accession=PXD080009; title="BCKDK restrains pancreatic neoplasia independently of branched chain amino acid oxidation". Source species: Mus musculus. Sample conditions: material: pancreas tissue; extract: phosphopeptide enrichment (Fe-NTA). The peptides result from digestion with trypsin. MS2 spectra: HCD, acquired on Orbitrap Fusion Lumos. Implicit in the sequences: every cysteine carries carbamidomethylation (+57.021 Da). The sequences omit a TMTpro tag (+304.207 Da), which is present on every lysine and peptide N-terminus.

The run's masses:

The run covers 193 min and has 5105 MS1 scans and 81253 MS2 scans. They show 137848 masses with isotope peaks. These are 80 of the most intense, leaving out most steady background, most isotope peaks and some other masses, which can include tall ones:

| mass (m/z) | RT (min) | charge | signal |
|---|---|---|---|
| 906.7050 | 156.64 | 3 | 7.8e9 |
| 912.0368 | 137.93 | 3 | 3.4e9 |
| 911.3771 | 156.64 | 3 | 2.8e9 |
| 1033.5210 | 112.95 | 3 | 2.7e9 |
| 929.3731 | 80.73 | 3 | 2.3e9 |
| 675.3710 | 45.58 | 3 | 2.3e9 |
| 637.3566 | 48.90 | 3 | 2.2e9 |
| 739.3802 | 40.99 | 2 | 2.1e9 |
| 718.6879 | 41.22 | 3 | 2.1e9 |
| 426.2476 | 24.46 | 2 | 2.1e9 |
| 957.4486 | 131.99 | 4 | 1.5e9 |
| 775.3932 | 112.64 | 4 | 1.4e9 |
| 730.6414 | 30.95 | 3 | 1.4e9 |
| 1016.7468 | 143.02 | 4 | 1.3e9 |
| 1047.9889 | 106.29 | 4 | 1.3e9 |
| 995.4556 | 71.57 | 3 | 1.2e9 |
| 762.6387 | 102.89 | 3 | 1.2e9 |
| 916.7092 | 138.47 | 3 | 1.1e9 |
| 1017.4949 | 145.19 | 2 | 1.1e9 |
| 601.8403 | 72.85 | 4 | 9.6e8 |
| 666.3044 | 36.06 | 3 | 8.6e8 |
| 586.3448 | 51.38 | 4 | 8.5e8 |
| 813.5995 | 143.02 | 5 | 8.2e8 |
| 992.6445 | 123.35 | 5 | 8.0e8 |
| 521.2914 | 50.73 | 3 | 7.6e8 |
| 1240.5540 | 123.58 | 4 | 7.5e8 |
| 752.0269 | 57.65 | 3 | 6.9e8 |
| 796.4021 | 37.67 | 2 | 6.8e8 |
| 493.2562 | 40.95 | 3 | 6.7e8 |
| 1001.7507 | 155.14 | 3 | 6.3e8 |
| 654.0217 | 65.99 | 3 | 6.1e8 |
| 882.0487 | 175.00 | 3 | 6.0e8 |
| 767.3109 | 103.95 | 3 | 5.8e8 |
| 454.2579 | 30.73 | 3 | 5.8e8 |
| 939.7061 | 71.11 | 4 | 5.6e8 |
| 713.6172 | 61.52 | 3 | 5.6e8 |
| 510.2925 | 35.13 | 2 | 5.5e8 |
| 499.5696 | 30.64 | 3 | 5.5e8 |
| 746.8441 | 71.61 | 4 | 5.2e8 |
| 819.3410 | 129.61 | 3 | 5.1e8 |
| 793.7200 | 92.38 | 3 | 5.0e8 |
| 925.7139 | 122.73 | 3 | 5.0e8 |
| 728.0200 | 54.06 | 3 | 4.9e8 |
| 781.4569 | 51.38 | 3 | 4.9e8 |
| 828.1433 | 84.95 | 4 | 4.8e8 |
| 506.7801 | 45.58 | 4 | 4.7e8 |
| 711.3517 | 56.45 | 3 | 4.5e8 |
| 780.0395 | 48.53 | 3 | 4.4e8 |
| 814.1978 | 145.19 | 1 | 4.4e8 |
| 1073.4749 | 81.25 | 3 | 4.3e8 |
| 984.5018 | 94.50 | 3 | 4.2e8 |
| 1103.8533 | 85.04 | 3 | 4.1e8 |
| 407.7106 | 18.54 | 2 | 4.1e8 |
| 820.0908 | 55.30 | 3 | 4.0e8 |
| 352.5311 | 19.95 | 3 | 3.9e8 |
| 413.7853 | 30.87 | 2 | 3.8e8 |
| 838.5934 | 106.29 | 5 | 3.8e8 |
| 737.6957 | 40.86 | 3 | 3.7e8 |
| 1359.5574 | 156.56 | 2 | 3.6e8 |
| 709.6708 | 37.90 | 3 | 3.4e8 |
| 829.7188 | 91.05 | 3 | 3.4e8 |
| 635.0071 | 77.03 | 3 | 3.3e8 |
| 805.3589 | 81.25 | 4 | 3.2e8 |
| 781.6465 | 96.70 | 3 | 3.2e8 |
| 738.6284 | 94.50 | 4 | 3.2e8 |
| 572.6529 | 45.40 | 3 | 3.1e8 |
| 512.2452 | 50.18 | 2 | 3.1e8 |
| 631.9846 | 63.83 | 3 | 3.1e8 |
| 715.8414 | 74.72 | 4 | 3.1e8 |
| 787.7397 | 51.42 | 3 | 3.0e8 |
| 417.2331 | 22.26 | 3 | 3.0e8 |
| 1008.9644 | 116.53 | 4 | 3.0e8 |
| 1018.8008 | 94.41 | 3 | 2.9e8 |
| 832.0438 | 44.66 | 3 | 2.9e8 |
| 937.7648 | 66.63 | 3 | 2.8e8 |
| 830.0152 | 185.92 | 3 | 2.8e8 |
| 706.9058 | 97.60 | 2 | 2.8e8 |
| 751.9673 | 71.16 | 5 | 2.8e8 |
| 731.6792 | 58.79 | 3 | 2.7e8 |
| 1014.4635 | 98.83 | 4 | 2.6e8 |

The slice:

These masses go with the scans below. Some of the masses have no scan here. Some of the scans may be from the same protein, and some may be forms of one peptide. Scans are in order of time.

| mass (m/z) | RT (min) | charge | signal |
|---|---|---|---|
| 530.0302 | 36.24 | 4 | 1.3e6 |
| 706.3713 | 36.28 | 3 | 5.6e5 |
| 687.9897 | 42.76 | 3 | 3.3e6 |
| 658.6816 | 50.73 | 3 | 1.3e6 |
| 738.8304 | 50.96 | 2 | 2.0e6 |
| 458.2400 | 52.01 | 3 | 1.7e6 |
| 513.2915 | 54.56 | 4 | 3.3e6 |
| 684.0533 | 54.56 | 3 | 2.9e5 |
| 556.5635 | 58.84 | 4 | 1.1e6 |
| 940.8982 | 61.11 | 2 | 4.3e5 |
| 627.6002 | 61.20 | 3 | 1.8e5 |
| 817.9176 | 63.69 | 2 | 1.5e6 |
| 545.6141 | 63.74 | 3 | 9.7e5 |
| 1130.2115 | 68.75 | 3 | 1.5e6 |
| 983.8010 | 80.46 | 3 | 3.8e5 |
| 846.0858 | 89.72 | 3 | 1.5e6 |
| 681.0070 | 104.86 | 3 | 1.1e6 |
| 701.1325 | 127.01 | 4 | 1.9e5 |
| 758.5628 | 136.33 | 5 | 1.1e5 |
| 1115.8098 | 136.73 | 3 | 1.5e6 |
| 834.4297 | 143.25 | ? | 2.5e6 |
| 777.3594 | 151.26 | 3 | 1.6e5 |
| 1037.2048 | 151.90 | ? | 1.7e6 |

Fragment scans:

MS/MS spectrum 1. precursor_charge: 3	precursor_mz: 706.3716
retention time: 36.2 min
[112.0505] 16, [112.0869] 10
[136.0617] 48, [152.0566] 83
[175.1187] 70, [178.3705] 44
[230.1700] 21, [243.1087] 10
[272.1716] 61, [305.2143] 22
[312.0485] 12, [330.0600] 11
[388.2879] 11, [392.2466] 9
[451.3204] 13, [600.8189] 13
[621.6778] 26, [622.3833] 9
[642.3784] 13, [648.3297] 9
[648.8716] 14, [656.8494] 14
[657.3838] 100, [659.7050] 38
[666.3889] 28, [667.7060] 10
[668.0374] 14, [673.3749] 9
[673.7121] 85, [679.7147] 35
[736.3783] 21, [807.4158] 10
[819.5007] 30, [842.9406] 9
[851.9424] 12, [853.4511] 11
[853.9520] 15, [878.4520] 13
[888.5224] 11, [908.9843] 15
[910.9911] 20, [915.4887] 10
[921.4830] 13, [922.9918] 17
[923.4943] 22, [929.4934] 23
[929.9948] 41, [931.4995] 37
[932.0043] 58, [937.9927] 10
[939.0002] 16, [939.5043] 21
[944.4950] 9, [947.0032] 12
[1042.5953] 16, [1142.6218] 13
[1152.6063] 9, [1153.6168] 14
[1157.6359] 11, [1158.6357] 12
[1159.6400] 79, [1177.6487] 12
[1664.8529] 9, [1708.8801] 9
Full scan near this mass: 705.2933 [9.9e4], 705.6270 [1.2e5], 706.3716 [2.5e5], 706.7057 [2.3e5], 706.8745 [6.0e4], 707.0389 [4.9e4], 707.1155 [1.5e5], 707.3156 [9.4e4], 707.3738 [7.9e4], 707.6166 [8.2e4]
Assignment: SGSAEAAPRS[Phospho]PKDR (prob. 99%)
Matched peaks: 175.1187 (y1+) | 819.5007 (y4+) | 392.2466 (b1+) | 736.3783 (b5+) | 807.4158 (b6+) | 878.4520 (b7+) | 888.5224 (y5-H3PO4+) | 642.3784 (y9-H3PO4++) | 600.8189 (b10-H3PO4++) | 673.7121 (parent-H3PO4+++) | 112.0869 (imm R-NH3) | 305.2143 (cleaved tag)

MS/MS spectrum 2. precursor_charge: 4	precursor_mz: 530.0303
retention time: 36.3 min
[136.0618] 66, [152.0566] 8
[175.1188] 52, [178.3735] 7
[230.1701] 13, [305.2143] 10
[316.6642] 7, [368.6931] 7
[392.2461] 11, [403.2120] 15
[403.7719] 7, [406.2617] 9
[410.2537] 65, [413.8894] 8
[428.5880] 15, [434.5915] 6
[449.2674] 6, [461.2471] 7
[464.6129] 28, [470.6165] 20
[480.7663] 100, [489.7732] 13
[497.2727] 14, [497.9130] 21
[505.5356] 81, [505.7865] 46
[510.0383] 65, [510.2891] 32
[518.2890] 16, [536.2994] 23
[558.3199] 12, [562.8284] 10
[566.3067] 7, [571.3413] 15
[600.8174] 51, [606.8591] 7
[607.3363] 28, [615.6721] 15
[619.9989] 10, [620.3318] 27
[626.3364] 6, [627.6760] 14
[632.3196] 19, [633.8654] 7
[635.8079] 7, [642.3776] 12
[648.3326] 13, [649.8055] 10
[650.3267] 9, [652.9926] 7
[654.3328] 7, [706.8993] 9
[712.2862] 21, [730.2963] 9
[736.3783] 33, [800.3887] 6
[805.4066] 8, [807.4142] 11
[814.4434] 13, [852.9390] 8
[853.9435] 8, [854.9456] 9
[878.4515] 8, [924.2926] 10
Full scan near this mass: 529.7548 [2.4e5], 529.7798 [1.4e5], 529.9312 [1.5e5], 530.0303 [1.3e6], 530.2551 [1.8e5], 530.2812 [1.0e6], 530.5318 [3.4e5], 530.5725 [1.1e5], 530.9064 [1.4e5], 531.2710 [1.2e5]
The same neutral mass as scan 1, in a different charge state and at about the same time. Shared peaks include that scan's b1+, b5+, b6+, b7+ and y1+.
Assignment: SGSAEAAPRS[Phospho]PKDR (prob. 99%)
Matched peaks: 175.1188 (y1+) | 410.2537 (y4++) | 620.3318 (y7++) | 413.8894 (y7+++) | 461.2471 (y9+++) | 392.2461 (b1+) | 449.2674 (b2+) | 536.2994 (b3+) | 607.3363 (b4+) | 736.3783 (b5+) | 807.4142 (b6+) | 878.4515 (b7+) | 566.3067 (b9++) | 649.8055 (b10++) | 648.3326 (b13+++) | 571.3413 (y7-H3PO4++) | 606.8591 (y8-H3PO4++) | 642.3776 (y9-H3PO4++) | 706.8993 (y10-H3PO4++) | 814.4434 (y13-H3PO4++) | 518.2890 (b3-H2O+) | 600.8174 (b10-H3PO4++) | 505.5356 (parent-H3PO4++++) | 305.2143 (cleaved tag) | 505.7865 (parent-H3PO4++++ iso1)

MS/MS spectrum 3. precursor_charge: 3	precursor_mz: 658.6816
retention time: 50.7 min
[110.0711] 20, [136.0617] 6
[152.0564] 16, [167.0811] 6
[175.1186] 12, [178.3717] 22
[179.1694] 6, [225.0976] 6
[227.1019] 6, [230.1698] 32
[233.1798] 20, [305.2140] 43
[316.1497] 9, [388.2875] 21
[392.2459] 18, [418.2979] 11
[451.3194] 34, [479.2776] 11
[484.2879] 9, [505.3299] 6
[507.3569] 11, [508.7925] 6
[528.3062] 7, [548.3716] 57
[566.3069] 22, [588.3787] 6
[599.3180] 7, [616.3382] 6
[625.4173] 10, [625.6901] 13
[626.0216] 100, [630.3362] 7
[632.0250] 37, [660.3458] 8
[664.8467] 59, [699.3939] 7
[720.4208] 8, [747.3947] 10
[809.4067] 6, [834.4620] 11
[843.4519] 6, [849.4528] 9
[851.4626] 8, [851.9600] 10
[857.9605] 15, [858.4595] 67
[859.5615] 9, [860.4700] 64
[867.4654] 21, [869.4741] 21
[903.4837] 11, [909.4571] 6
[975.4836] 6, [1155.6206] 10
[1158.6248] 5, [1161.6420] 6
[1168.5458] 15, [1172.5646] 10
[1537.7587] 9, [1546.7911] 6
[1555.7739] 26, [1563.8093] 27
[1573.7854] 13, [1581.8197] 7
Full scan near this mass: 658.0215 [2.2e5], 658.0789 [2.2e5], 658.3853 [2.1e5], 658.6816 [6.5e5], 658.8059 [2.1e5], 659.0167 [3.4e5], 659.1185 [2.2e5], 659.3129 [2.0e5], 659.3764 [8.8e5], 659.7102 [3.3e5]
Assignment: SSPGNLRDQS[Phospho]PK (prob. 99%)
Matched peaks: 451.3194 (y1+) | 548.3716 (y2+) | 392.2459 (b1+) | 479.2776 (b2+) | 747.3947 (b5+) | 508.7925 (b7++) | 566.3069 (b8++) | 630.3362 (b9++) | 699.3939 (y10-H3PO4++) | 843.4519 (b6-NH3+) | 664.8467 (b10-H3PO4++) | 626.0216 (parent-H3PO4+++) | 305.2140 (cleaved tag)

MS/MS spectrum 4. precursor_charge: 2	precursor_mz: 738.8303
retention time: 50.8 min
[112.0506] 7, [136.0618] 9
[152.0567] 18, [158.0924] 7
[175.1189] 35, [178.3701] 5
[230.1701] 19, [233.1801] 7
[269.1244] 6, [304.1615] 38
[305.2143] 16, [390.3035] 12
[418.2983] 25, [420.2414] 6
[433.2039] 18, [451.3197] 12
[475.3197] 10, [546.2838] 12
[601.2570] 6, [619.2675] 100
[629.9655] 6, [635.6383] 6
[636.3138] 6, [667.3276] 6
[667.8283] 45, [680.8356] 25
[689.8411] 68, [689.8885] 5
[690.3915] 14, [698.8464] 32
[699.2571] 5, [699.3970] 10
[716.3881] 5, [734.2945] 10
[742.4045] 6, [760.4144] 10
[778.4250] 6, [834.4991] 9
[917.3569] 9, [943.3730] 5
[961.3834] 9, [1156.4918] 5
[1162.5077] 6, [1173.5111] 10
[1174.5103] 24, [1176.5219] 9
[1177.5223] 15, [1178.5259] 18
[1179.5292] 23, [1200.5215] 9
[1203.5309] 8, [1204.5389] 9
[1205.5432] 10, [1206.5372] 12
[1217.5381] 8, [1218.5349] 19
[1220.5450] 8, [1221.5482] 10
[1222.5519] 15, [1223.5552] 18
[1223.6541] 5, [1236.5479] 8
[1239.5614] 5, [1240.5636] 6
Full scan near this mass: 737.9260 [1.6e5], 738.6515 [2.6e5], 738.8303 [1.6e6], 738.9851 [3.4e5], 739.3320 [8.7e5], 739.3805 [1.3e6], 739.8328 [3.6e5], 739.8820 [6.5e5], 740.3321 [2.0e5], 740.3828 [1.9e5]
Assignment: LGTS[Phospho]DGEEER (prob. 75%) or LGT[Phospho]SDGEEER (prob. 25%)
The peaks do not settle the modification site.
Matched peaks (top candidate): 175.1189 (y1+) | 304.1615 (y2+) | 433.2039 (y3+) | 619.2675 (y5+) | 734.2945 (y6+) | 418.2983 (b1+) | 475.3197 (b2+) | 158.0924 (y1-NH3+) | 601.2570 (y5-H2O+) | 961.3834 (y9-H3PO4+) | 760.4144 (b5-H3PO4+) | 390.3035 (a1+) | 689.8411 (parent-H3PO4++) | 305.2143 (cleaved tag)

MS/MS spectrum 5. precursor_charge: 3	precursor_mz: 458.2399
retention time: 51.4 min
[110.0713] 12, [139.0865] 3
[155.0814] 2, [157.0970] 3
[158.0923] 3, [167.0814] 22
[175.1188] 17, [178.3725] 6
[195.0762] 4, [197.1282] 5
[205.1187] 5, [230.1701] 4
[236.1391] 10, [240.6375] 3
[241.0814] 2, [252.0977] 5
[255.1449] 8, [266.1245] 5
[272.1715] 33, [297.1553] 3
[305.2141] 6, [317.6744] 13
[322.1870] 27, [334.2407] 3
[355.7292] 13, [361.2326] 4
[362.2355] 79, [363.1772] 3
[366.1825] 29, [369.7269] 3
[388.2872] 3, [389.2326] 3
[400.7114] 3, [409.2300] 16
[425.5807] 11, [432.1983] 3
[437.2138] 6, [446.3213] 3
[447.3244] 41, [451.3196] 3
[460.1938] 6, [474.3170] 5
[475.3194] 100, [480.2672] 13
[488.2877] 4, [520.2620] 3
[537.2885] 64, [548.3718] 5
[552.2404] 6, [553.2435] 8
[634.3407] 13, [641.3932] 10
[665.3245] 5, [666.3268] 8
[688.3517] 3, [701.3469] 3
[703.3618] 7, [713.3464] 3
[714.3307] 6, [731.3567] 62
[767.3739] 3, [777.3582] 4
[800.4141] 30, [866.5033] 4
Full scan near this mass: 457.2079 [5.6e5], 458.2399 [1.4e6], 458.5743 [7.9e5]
Assignment: GLPS[Phospho]PGAHPR (prob. 99%)
Matched peaks: 175.1188 (y1+) | 272.1715 (y2+) | 409.2300 (y3+) | 205.1187 (y3++) | 480.2672 (y4+) | 240.6375 (y4++) | 537.2885 (y5+) | 634.3407 (y6+) | 317.6744 (y6++) | 362.2355 (b1+) | 475.3194 (b2+) | 158.0923 (y1-NH3+) | 255.1449 (y2-NH3+) | 520.2620 (y5-NH3+) | 703.3618 (y7-H3PO4+) | 800.4141 (y8-H3PO4+) | 400.7114 (y8-H3PO4++) | 641.3932 (b4-H3PO4+) | 866.5033 (b7-H3PO4+) | 334.2407 (a1+) | 447.3244 (a2+) | 425.5807 (parent-H3PO4+++) | 155.0814 (internal PG) | 266.1245 (internal GAH) | 363.1772 (internal PGAH) | 110.0713 (imm H) | 305.2141 (cleaved tag)

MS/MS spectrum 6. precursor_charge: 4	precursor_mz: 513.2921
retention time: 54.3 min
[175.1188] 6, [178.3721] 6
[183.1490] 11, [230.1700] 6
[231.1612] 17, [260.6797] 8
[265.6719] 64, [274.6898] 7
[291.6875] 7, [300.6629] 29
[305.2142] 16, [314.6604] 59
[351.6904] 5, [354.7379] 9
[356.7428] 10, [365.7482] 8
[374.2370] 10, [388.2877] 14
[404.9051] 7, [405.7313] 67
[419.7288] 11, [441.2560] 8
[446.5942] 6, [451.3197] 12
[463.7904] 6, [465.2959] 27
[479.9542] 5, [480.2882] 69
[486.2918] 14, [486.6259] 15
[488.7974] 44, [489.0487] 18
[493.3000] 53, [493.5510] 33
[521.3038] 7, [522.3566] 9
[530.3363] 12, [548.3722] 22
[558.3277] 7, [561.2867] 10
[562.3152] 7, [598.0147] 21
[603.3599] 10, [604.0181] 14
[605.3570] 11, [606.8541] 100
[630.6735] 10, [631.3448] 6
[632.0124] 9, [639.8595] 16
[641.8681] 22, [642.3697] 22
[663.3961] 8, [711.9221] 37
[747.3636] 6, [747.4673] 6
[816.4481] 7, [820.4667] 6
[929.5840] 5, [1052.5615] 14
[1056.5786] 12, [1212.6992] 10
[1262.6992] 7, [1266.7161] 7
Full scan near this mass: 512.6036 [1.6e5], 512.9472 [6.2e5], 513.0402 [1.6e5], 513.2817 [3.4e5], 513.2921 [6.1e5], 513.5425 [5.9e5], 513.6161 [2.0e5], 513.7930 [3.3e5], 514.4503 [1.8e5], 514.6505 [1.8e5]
Assignment: RS[Phospho]PLPGEPQRPK (prob. 99%)
Matched peaks: 451.3197 (y1+) | 548.3722 (y2+) | 274.6898 (y2++) | 929.5840 (y5+) | 465.2959 (y5++) | 558.3277 (y7++) | 1212.6992 (y8+) | 606.8541 (y8++) | 404.9051 (y8+++) | 663.3961 (y9++) | 711.9221 (y10++) | 231.1612 (b1++) | 314.6604 (b2++) | 419.7288 (b4++) | 561.2867 (b7++) | 521.3038 (y6-NH3++) | 530.3363 (b2-H3PO4+) | 265.6719 (b2-H3PO4++) | 488.7974 (parent-H3PO4++++) | 305.2142 (cleaved tag) | 489.0487 (parent-H3PO4++++ iso1)

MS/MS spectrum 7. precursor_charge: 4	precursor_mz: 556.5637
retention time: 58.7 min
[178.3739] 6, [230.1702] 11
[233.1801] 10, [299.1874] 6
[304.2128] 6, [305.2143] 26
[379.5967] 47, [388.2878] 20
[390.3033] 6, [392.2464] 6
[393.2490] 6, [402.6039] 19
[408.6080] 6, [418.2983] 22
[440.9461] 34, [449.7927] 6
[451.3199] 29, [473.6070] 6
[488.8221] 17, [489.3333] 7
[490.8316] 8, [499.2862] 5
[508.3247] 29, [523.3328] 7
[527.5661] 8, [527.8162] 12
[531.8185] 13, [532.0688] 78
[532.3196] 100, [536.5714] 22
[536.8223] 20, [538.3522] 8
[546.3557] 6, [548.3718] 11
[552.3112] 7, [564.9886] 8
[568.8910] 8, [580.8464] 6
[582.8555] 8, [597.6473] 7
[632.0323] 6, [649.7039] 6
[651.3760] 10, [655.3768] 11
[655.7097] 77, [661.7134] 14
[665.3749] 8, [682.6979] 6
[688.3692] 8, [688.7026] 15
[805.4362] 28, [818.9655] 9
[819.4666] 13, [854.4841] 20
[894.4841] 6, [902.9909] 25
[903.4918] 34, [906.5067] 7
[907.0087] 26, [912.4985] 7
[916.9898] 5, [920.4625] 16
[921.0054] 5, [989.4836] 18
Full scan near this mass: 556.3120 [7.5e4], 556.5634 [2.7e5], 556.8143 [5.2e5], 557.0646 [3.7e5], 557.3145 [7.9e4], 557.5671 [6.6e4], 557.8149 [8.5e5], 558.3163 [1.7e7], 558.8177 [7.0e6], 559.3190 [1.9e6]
Assignment: LAGSGDDS[Phospho]PKRK (prob. 99%)
Matched peaks: 451.3199 (y1+) | 304.2128 (y2++) | 568.8910 (y4++) | 379.5967 (y4+++) | 473.6070 (y6+++) | 418.2983 (b1+) | 489.3333 (b2+) | 546.3557 (b3+) | 805.4362 (b6+) | 920.4625 (b7+) | 818.9655 (y10-H3PO4++) | 854.4841 (y11-H3PO4++) | 989.4836 (b8-H3PO4+) | 390.3033 (a1+) | 532.0688 (parent-H3PO4++++) | 552.3112 (parent-NH3++++) | 305.2143 (cleaved tag) | 532.3196 (parent-H3PO4++++ iso1) | 819.4666 (y10-H3PO4++ iso1)

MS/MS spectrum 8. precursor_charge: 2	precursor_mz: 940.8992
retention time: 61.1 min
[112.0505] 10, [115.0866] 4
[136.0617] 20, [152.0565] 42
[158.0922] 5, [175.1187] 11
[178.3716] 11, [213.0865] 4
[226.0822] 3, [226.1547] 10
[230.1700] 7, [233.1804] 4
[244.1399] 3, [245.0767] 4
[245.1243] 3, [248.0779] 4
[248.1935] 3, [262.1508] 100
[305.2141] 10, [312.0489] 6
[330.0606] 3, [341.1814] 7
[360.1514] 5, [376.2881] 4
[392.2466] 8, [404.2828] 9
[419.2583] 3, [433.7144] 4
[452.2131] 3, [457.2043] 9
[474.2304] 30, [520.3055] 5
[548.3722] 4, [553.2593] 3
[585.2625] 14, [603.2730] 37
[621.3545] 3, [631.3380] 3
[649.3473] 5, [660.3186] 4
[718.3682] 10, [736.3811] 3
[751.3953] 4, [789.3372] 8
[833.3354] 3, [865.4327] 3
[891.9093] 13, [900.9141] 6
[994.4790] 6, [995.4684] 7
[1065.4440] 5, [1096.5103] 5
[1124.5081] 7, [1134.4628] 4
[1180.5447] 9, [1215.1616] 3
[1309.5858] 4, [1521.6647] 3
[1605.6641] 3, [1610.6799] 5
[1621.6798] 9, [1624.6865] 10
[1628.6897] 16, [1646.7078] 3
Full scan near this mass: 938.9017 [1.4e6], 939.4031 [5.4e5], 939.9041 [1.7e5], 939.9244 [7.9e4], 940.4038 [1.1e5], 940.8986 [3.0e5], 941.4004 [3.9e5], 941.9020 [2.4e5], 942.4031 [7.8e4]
Assignment: SQES[Phospho]FEADEPDSR (prob. 99%)
Matched peaks: 175.1187 (y1+) | 262.1508 (y2+) | 474.2304 (y4+) | 603.2730 (y5+) | 789.3372 (y7+) | 1065.4440 (y9+) | 392.2466 (b1+) | 520.3055 (b2+) | 649.3473 (b3+) | 158.0922 (y1-NH3+) | 244.1399 (y2-H2O+) | 245.1243 (y2-NH3+) | 360.1514 (y3-NH3+) | 457.2043 (y4-NH3+) | 585.2625 (y5-H2O+) | 1134.4628 (y10-H3PO4+) | 631.3380 (b3-H2O+) | 718.3682 (b4-H3PO4+) | 865.4327 (b5-H3PO4+) | 994.4790 (b6-H3PO4+) | 1180.5447 (b8-H3PO4+) | 1309.5858 (b9-H3PO4+) | 1521.6647 (b11-H3PO4+) | 621.3545 (a3+) | 891.9093 (parent-H3PO4++) | 213.0865 (internal PD) | 245.0767 (internal DE) | 305.2141 (cleaved tag)

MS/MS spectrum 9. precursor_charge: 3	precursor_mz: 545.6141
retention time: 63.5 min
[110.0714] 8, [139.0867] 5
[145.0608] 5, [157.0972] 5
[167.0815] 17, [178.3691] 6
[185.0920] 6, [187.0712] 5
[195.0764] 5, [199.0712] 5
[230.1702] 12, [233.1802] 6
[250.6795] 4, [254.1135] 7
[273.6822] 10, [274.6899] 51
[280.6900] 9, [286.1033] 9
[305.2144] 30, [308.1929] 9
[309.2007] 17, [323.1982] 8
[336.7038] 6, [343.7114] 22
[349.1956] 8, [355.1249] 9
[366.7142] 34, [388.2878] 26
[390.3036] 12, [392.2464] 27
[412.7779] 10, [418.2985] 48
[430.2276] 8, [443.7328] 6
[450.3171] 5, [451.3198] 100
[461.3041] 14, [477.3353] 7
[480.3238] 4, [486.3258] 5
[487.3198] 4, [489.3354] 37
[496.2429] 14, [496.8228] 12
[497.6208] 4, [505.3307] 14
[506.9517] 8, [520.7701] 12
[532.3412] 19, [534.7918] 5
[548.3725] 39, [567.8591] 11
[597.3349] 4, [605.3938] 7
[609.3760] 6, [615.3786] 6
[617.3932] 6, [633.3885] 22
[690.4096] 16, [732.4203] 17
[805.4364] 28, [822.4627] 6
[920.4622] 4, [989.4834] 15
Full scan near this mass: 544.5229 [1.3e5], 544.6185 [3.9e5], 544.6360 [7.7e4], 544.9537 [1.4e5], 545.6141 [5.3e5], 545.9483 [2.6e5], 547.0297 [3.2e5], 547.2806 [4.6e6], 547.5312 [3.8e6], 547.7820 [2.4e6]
Relative to scan 7, this peptide measures about 588.41 Da lighter. Recurring here: scan 7's b1+, b2+, b6+, b7+ and y1+. Moved by the same mass, divided by the ion's charge: scan 7's y4++ to 274.6899 (y2++ here).
Assignment: LAGSGDDS[Phospho]PK (prob. 99%)
Matched peaks: 451.3198 (y1+) | 548.3725 (y2+) | 274.6899 (y2++) | 418.2985 (b1+) | 489.3354 (b2+) | 633.3885 (b4+) | 690.4096 (b5+) | 805.4364 (b6+) | 920.4622 (b7+) | 617.3932 (y3-H3PO4+) | 309.2007 (y3-H3PO4++) | 732.4203 (y4-H3PO4+) | 366.7142 (y4-H3PO4++) | 615.3786 (b4-H2O+) | 989.4834 (b8-H3PO4+) | 390.3036 (a1+) | 605.3938 (a4+) | 145.0608 (internal GS) | 305.2144 (cleaved tag)

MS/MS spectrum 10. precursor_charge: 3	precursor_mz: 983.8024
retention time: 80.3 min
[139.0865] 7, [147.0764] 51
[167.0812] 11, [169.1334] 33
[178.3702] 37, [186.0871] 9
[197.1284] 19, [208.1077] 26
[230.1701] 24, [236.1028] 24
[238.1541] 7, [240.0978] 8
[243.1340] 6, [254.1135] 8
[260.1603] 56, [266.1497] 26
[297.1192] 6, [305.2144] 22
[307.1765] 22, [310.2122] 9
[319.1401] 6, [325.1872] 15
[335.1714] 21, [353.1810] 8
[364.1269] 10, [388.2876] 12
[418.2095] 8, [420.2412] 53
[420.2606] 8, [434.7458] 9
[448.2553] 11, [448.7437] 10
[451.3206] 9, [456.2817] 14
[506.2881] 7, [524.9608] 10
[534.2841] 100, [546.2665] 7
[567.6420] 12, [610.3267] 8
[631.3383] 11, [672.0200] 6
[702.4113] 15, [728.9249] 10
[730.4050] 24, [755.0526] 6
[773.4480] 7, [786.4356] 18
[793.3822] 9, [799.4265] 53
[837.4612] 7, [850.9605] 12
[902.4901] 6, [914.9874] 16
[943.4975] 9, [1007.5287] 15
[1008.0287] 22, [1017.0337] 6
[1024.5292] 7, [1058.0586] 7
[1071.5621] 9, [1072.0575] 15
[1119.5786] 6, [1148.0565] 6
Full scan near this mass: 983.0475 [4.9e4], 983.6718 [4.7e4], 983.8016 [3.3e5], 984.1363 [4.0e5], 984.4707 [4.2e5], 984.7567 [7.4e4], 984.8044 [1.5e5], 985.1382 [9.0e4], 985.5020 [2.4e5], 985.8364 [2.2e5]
Assignment: DNPVS[Phospho]PQKDEQGQQSS[Phospho]PVLQ (prob. 80%) or DNPVS[Phospho]PQKDEQGQQS[Phospho]SPVLQ (prob. 15%)
The peaks do not settle the modification site.
Matched peaks (top candidate): 147.0764 (y1+) | 260.1603 (y2+) | 456.2817 (y4+) | 420.2412 (b1+) | 534.2841 (b2+) | 631.3383 (b3+) | 730.4050 (b4+) | 243.1340 (y2-NH3+) | 799.4265 (b5-H3PO4+) | 1024.5292 (b7-H3PO4+) | 728.9249 (b8-H3PO4++) | 786.4356 (b9-H3PO4++) | 850.9605 (b10-H3PO4++) | 914.9874 (b11-H3PO4++) | 943.4975 (b12-H3PO4++) | 1007.5287 (b13-H3PO4++) | 1071.5621 (b14-H3PO4++) | 506.2881 (a2+) | 702.4113 (a4+) | 169.1334 (internal PV-CO) | 186.0871 (internal QG) | 197.1284 (internal PV) | 310.2122 (internal PVL) | 364.1269 (internal PVS[Phospho]) | 773.4480 (internal PQKD) | 902.4901 (internal PQKDE) | 305.2144 (cleaved tag) | 1008.0287 (b13-H3PO4++ iso1) | 1072.0575 (b14-H3PO4++ iso1)

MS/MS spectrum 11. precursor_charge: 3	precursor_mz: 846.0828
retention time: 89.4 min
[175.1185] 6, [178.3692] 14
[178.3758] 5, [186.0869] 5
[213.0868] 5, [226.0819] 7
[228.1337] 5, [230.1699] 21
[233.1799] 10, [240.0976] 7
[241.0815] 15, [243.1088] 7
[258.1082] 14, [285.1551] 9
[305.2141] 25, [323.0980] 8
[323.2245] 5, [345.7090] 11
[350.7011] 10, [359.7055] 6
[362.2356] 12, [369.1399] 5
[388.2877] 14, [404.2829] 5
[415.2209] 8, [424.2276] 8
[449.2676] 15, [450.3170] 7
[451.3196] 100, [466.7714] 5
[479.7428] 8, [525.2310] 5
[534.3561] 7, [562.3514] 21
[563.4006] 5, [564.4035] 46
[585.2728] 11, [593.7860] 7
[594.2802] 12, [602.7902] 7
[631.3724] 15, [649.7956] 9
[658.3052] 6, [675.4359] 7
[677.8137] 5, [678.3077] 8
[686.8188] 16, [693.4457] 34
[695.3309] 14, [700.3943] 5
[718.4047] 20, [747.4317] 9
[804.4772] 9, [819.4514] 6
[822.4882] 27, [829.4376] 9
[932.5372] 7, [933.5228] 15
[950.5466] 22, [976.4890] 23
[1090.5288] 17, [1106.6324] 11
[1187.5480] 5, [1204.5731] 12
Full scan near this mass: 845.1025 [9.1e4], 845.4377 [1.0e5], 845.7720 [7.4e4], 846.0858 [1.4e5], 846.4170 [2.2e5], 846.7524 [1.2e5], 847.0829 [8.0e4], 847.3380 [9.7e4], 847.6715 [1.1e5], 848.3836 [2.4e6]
Assignment: GSLS[Phospho]SEENNQGVQEELK (prob. 60%) or GSLSS[Phospho]EENNQGVQEELK (prob. 35%)
The peaks do not settle the modification site.
Matched peaks (top candidate): 451.3196 (y1+) | 564.4035 (y2+) | 693.4457 (y3+) | 822.4882 (y4+) | 950.5466 (y5+) | 1106.6324 (y7+) | 362.2356 (b1+) | 449.2676 (b2+) | 562.3514 (b3+) | 675.4359 (y3-H2O+) | 804.4772 (y4-H2O+) | 932.5372 (y5-H2O+) | 933.5228 (y5-NH3+) | 466.7714 (y5-H2O++) | 631.3724 (b4-H3PO4+) | 718.4047 (b5-H3PO4+) | 976.4890 (b7-H3PO4+) | 1090.5288 (b8-H3PO4+) | 1204.5731 (b9-H3PO4+) | 534.3561 (a3+) | 186.0869 (internal QG) | 228.1337 (internal VQ) | 240.0976 (internal QE-H2O) | 243.1088 (internal NQ) | 258.1082 (internal QE) | 285.1551 (internal QGV) | 305.2141 (cleaved tag)

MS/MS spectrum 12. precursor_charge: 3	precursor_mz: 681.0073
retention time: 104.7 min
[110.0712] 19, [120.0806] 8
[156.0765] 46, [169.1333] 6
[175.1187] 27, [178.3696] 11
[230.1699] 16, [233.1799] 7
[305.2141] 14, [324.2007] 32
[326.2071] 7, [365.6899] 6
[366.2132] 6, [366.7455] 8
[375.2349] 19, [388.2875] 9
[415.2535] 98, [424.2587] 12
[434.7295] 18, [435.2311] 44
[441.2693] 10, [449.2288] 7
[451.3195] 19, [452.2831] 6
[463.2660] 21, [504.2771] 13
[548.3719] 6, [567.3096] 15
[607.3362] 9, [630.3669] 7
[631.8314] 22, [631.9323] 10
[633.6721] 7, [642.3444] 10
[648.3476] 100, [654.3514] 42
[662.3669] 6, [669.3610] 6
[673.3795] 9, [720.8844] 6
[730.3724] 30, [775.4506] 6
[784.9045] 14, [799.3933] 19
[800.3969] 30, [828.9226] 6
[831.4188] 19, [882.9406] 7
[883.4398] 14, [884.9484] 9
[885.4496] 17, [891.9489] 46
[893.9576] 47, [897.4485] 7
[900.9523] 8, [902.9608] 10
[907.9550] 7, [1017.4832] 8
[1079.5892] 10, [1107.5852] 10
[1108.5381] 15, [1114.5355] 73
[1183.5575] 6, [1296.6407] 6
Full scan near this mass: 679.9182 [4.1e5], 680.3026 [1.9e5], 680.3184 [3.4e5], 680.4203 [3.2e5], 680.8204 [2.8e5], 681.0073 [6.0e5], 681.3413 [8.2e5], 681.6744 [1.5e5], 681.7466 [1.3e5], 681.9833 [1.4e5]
Assignment: WRLS[Phospho]PGETPEESLR (prob. 99%)
Matched peaks: 175.1187 (y1+) | 375.2349 (y3+) | 504.2771 (y4+) | 730.3724 (y6+) | 365.6899 (y6++) | 831.4188 (y7+) | 1017.4832 (y9+) | 1114.5355 (y10+) | 324.2007 (b2++) | 1183.5575 (y11-H3PO4+) | 1296.6407 (y12-H3PO4+) | 630.3669 (b2-NH3+) | 415.2535 (b4-H3PO4++) | 607.3362 (b8-H3PO4++) | 784.9045 (b11-H3PO4++) | 648.3476 (parent-H3PO4+++) | 305.2141 (cleaved tag)

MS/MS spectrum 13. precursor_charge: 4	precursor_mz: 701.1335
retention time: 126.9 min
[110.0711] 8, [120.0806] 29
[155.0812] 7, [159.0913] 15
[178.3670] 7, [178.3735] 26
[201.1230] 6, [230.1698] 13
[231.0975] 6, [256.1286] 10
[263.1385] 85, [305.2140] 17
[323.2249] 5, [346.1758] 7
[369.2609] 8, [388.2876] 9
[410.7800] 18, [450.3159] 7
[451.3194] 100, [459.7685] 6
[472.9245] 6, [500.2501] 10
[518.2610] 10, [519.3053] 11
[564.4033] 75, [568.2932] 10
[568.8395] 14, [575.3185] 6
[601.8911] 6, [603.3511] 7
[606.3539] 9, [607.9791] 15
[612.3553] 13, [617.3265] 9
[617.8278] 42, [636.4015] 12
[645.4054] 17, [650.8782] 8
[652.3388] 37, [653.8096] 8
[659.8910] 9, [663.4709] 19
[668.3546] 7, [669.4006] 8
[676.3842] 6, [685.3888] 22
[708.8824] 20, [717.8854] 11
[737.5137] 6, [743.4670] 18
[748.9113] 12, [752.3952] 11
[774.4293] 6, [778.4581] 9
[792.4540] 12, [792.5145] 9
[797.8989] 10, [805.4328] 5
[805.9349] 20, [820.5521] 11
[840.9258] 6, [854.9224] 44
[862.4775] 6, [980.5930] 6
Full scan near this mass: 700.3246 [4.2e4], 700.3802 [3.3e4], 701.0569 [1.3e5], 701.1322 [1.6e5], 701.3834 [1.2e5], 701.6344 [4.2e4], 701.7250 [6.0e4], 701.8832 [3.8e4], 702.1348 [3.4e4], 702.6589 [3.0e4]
Assignment: KCS[Phospho]AVSLCNISTEVLK (prob. 99%)
Matched peaks: 451.3194 (y1+) | 564.4033 (y2+) | 663.4709 (y3+) | 792.5145 (y4+) | 980.5930 (y6+) | 737.5137 (b1+) | 369.2609 (b1++) | 568.2932 (b4++) | 617.8278 (b5++) | 717.8854 (b7++) | 797.8989 (b8++) | 854.9224 (b9++) | 519.3053 (b4-H3PO4++) | 568.8395 (b5-H3PO4++) | 612.3553 (b6-H3PO4++) | 652.3388 (b6-H2O++) | 708.8824 (b7-H2O++) | 748.9113 (b8-H3PO4++) | 805.9349 (b9-H3PO4++) | 862.4775 (b10-H3PO4++) | 201.1230 (internal SL) | 231.0975 (internal TE) | 305.2140 (cleaved tag)

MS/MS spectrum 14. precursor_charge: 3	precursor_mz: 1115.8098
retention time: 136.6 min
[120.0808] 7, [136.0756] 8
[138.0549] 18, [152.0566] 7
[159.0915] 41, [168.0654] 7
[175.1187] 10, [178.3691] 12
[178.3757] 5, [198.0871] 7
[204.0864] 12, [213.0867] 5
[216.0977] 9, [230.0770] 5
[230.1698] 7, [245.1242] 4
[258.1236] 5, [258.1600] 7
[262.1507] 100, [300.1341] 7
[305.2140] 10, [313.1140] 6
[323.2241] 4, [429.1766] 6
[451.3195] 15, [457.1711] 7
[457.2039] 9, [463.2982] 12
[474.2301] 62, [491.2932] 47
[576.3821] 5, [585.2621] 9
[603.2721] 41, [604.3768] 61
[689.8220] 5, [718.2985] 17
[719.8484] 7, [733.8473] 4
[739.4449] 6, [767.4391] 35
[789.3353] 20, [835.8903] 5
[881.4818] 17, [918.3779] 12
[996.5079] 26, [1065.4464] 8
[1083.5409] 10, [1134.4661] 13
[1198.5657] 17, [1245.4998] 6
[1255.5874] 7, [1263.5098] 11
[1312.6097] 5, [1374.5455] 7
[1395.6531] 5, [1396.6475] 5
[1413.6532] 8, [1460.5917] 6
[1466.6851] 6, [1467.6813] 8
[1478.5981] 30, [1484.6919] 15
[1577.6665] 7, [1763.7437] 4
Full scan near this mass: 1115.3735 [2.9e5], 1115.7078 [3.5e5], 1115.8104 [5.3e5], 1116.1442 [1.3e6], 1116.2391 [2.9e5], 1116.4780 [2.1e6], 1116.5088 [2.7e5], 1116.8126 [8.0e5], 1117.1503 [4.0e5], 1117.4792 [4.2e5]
Compared with scan 8, the neutral mass is about 1464.62 Da heavier. Shared peaks include scan 8's y1+, y2+, y4+, y5+, y7+ and y9+.
Assignment: WIYNDSDGGTAWVSQES[Phospho]FEADEPDSR (prob. 98%)
Matched peaks: 175.1187 (y1+) | 262.1507 (y2+) | 474.2301 (y4+) | 603.2721 (y5+) | 718.2985 (y6+) | 789.3353 (y7+) | 918.3779 (y8+) | 1065.4464 (y9+) | 491.2932 (b1+) | 604.3768 (b2+) | 767.4391 (b3+) | 881.4818 (b4+) | 996.5079 (b5+) | 1083.5409 (b6+) | 1198.5657 (b7+) | 1255.5874 (b8+) | 1312.6097 (b9+) | 1413.6532 (b10+) | 1484.6919 (b11+) | 245.1242 (y2-NH3+) | 457.2039 (y4-NH3+) | 585.2621 (y5-H2O+) | 1134.4661 (y10-H3PO4+) | 1263.5098 (y11-H3PO4+) | 1478.5981 (y13-H3PO4+) | 1577.6665 (y14-H3PO4+) | 1763.7437 (y15-H3PO4+) | 1395.6531 (b10-H2O+) | 1466.6851 (b11-H2O+) | 463.2982 (a1+) | 576.3821 (a2+) | 739.4449 (a3+) | 198.0871 (internal SQ-H2O) | 213.0867 (internal PD) | 216.0977 (internal SQ) | 230.0770 (internal ND) | 258.1236 (internal AW) | 120.0808 (imm F) | 136.0756 (imm Y) | 159.0915 (imm W) | 305.2140 (cleaved tag) | 1396.6475 (b10-H2O+ iso1) | 1467.6813 (b11-H2O+ iso1)

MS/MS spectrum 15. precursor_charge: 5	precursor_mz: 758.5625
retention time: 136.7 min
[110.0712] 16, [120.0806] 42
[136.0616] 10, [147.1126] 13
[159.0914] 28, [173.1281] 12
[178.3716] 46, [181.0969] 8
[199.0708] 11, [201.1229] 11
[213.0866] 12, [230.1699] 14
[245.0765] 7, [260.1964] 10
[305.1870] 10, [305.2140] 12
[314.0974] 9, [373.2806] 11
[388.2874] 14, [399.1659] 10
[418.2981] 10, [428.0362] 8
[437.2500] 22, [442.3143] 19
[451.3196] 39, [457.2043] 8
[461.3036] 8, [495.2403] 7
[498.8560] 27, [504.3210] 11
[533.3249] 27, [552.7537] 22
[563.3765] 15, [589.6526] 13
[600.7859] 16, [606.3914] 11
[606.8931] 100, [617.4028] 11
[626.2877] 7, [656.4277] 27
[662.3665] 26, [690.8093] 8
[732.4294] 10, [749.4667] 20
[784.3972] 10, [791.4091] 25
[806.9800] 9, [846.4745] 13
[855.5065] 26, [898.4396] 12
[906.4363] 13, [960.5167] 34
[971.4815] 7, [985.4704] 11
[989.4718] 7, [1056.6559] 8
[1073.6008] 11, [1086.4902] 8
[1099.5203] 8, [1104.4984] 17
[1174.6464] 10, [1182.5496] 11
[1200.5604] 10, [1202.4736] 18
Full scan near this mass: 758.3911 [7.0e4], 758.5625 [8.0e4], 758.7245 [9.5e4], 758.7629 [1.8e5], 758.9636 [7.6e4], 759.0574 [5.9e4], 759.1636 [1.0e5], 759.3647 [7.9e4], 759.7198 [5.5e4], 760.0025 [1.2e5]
Assignment: LDEEDT[Phospho]DFEEDNENPDWVSELKK (prob. 99%)
Matched peaks: 451.3196 (y1+) | 442.3143 (y2++) | 498.8560 (y3++) | 563.3765 (y4++) | 606.8931 (y5++) | 656.4277 (y6++) | 749.4667 (y7++) | 806.9800 (y8++) | 855.5065 (y9++) | 626.2877 (y20^5) | 418.2981 (b1+) | 533.3249 (b2+) | 662.3665 (b3+) | 791.4091 (b4+) | 906.4363 (b5+) | 1202.4736 (b7+) | 989.4718 (b6-H3PO4+) | 1104.4984 (b7-H3PO4+) | 213.0866 (internal PD) | 245.0765 (internal DE) | 399.1659 (internal PDW) | 120.0806 (imm F) | 159.0914 (imm W) | 305.2140 (cleaved tag)

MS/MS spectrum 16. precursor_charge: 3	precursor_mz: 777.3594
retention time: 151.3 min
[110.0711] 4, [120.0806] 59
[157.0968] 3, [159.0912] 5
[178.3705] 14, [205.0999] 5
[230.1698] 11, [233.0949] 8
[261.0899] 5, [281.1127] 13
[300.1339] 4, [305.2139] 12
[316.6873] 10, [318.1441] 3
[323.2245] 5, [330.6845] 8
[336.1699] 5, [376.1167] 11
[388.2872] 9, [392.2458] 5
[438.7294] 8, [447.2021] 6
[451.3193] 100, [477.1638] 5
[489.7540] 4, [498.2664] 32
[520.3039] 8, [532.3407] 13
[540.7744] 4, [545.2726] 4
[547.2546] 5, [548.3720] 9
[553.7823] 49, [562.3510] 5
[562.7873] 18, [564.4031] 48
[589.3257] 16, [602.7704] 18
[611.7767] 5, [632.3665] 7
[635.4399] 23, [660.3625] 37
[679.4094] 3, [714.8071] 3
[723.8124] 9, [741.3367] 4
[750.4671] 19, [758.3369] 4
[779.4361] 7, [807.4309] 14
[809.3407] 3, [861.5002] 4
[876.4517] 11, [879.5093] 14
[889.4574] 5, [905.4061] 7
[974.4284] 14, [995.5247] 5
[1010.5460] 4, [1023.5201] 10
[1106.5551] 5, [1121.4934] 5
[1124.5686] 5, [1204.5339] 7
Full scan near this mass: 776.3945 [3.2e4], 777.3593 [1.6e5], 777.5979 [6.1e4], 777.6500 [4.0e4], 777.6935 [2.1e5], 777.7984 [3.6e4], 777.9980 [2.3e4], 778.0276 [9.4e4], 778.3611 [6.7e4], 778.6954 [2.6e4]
Assignment: SQS[Phospho]AFS[Phospho]FTMEDALK (prob. 98%)
Matched peaks: 451.3193 (y1+) | 564.4031 (y2+) | 635.4399 (y3+) | 750.4671 (y4+) | 879.5093 (y5+) | 1010.5460 (y6+) | 392.2458 (b1+) | 520.3039 (b2+) | 758.3369 (b4+) | 905.4061 (b5+) | 861.5002 (y5-H2O+) | 589.3257 (b3-H3PO4+) | 660.3625 (b4-H3PO4+) | 807.4309 (b5-H3PO4+) | 974.4284 (b6-H3PO4+) | 1121.4934 (b7-H3PO4+) | 205.0999 (internal TM-CO) | 233.0949 (internal TM) | 261.0899 (internal ME) | 376.1167 (internal MED) | 477.1638 (internal TMED) | 120.0806 (imm F) | 305.2139 (cleaved tag)

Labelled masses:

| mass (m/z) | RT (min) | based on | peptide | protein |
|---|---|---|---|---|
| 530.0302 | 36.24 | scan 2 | SGSAEAAPRS[Phospho]PKDR | Myrip |
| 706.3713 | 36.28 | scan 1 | SGSAEAAPRS[Phospho]PKDR | Myrip |
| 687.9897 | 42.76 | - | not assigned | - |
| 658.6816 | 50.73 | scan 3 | SSPGNLRDQS[Phospho]PK | Ppp1r18 |
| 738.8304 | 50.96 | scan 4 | LGTS[Phospho]DGEEER (site uncertain) | Trmt10a |
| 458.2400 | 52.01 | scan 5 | GLPS[Phospho]PGAHPR | Myrip |
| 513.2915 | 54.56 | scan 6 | RS[Phospho]PLPGEPQRPK | Dffa |
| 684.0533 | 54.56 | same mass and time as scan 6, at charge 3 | RS[Phospho]PLPGEPQRPK | Dffa |
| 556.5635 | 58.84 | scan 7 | LAGSGDDS[Phospho]PKRK | Ppp1r18 |
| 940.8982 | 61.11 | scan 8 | SQES[Phospho]FEADEPDSR | Dffa |
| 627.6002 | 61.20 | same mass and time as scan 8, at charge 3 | SQES[Phospho]FEADEPDSR | Dffa |
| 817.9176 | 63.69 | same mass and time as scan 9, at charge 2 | LAGSGDDS[Phospho]PK | Ppp1r18 |
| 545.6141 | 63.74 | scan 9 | LAGSGDDS[Phospho]PK | Ppp1r18 |
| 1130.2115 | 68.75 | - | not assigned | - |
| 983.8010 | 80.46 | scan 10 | DNPVS[Phospho]PQKDEQGQQSS[Phospho]PVLQ (site uncertain) | Trmt10a |
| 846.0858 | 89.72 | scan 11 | GSLS[Phospho]SEENNQGVQEELK (site uncertain) | Myrip |
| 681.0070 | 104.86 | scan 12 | WRLS[Phospho]PGETPEESLR | Ppp1r18 |
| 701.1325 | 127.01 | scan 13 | KCS[Phospho]AVSLCNISTEVLK | Myrip |
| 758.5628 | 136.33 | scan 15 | LDEEDT[Phospho]DFEEDNENPDWVSELKK | Nek3 |
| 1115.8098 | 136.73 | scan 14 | WIYNDSDGGTAWVSQES[Phospho]FEADEPDSR | Dffa |
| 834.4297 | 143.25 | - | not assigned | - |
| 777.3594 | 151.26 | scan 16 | SQS[Phospho]AFS[Phospho]FTMEDALK | Myrip |
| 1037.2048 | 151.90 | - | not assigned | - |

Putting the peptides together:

- Scans 1, 2, 5, 11, 13 and 16: 5 peptides of Rab effector MyRIP (Myrip, Q8K3I4). These scans cover residues 294-321, 537-546, 615-631 and 633-648 of its 856 residues.
- Scans 3, 7, 9 and 12: 4 peptides of Phostensin (Ppp1r18, Q8BQ30). These scans cover residues 125-136 and 191-216 of its 594 residues.
- Scans 4 and 10: 2 peptides of tRNA methyltransferase 10 homolog A (Trmt10a, A0A0R4J205). These scans cover residues 19-28 and 309-328 of its 328 residues.
- Scans 6, 8 and 14: 3 peptides of DNA fragmentation factor subunit alpha (Dffa, O54786). These scans cover residues 94-119 and 313-324 of its 331 residues.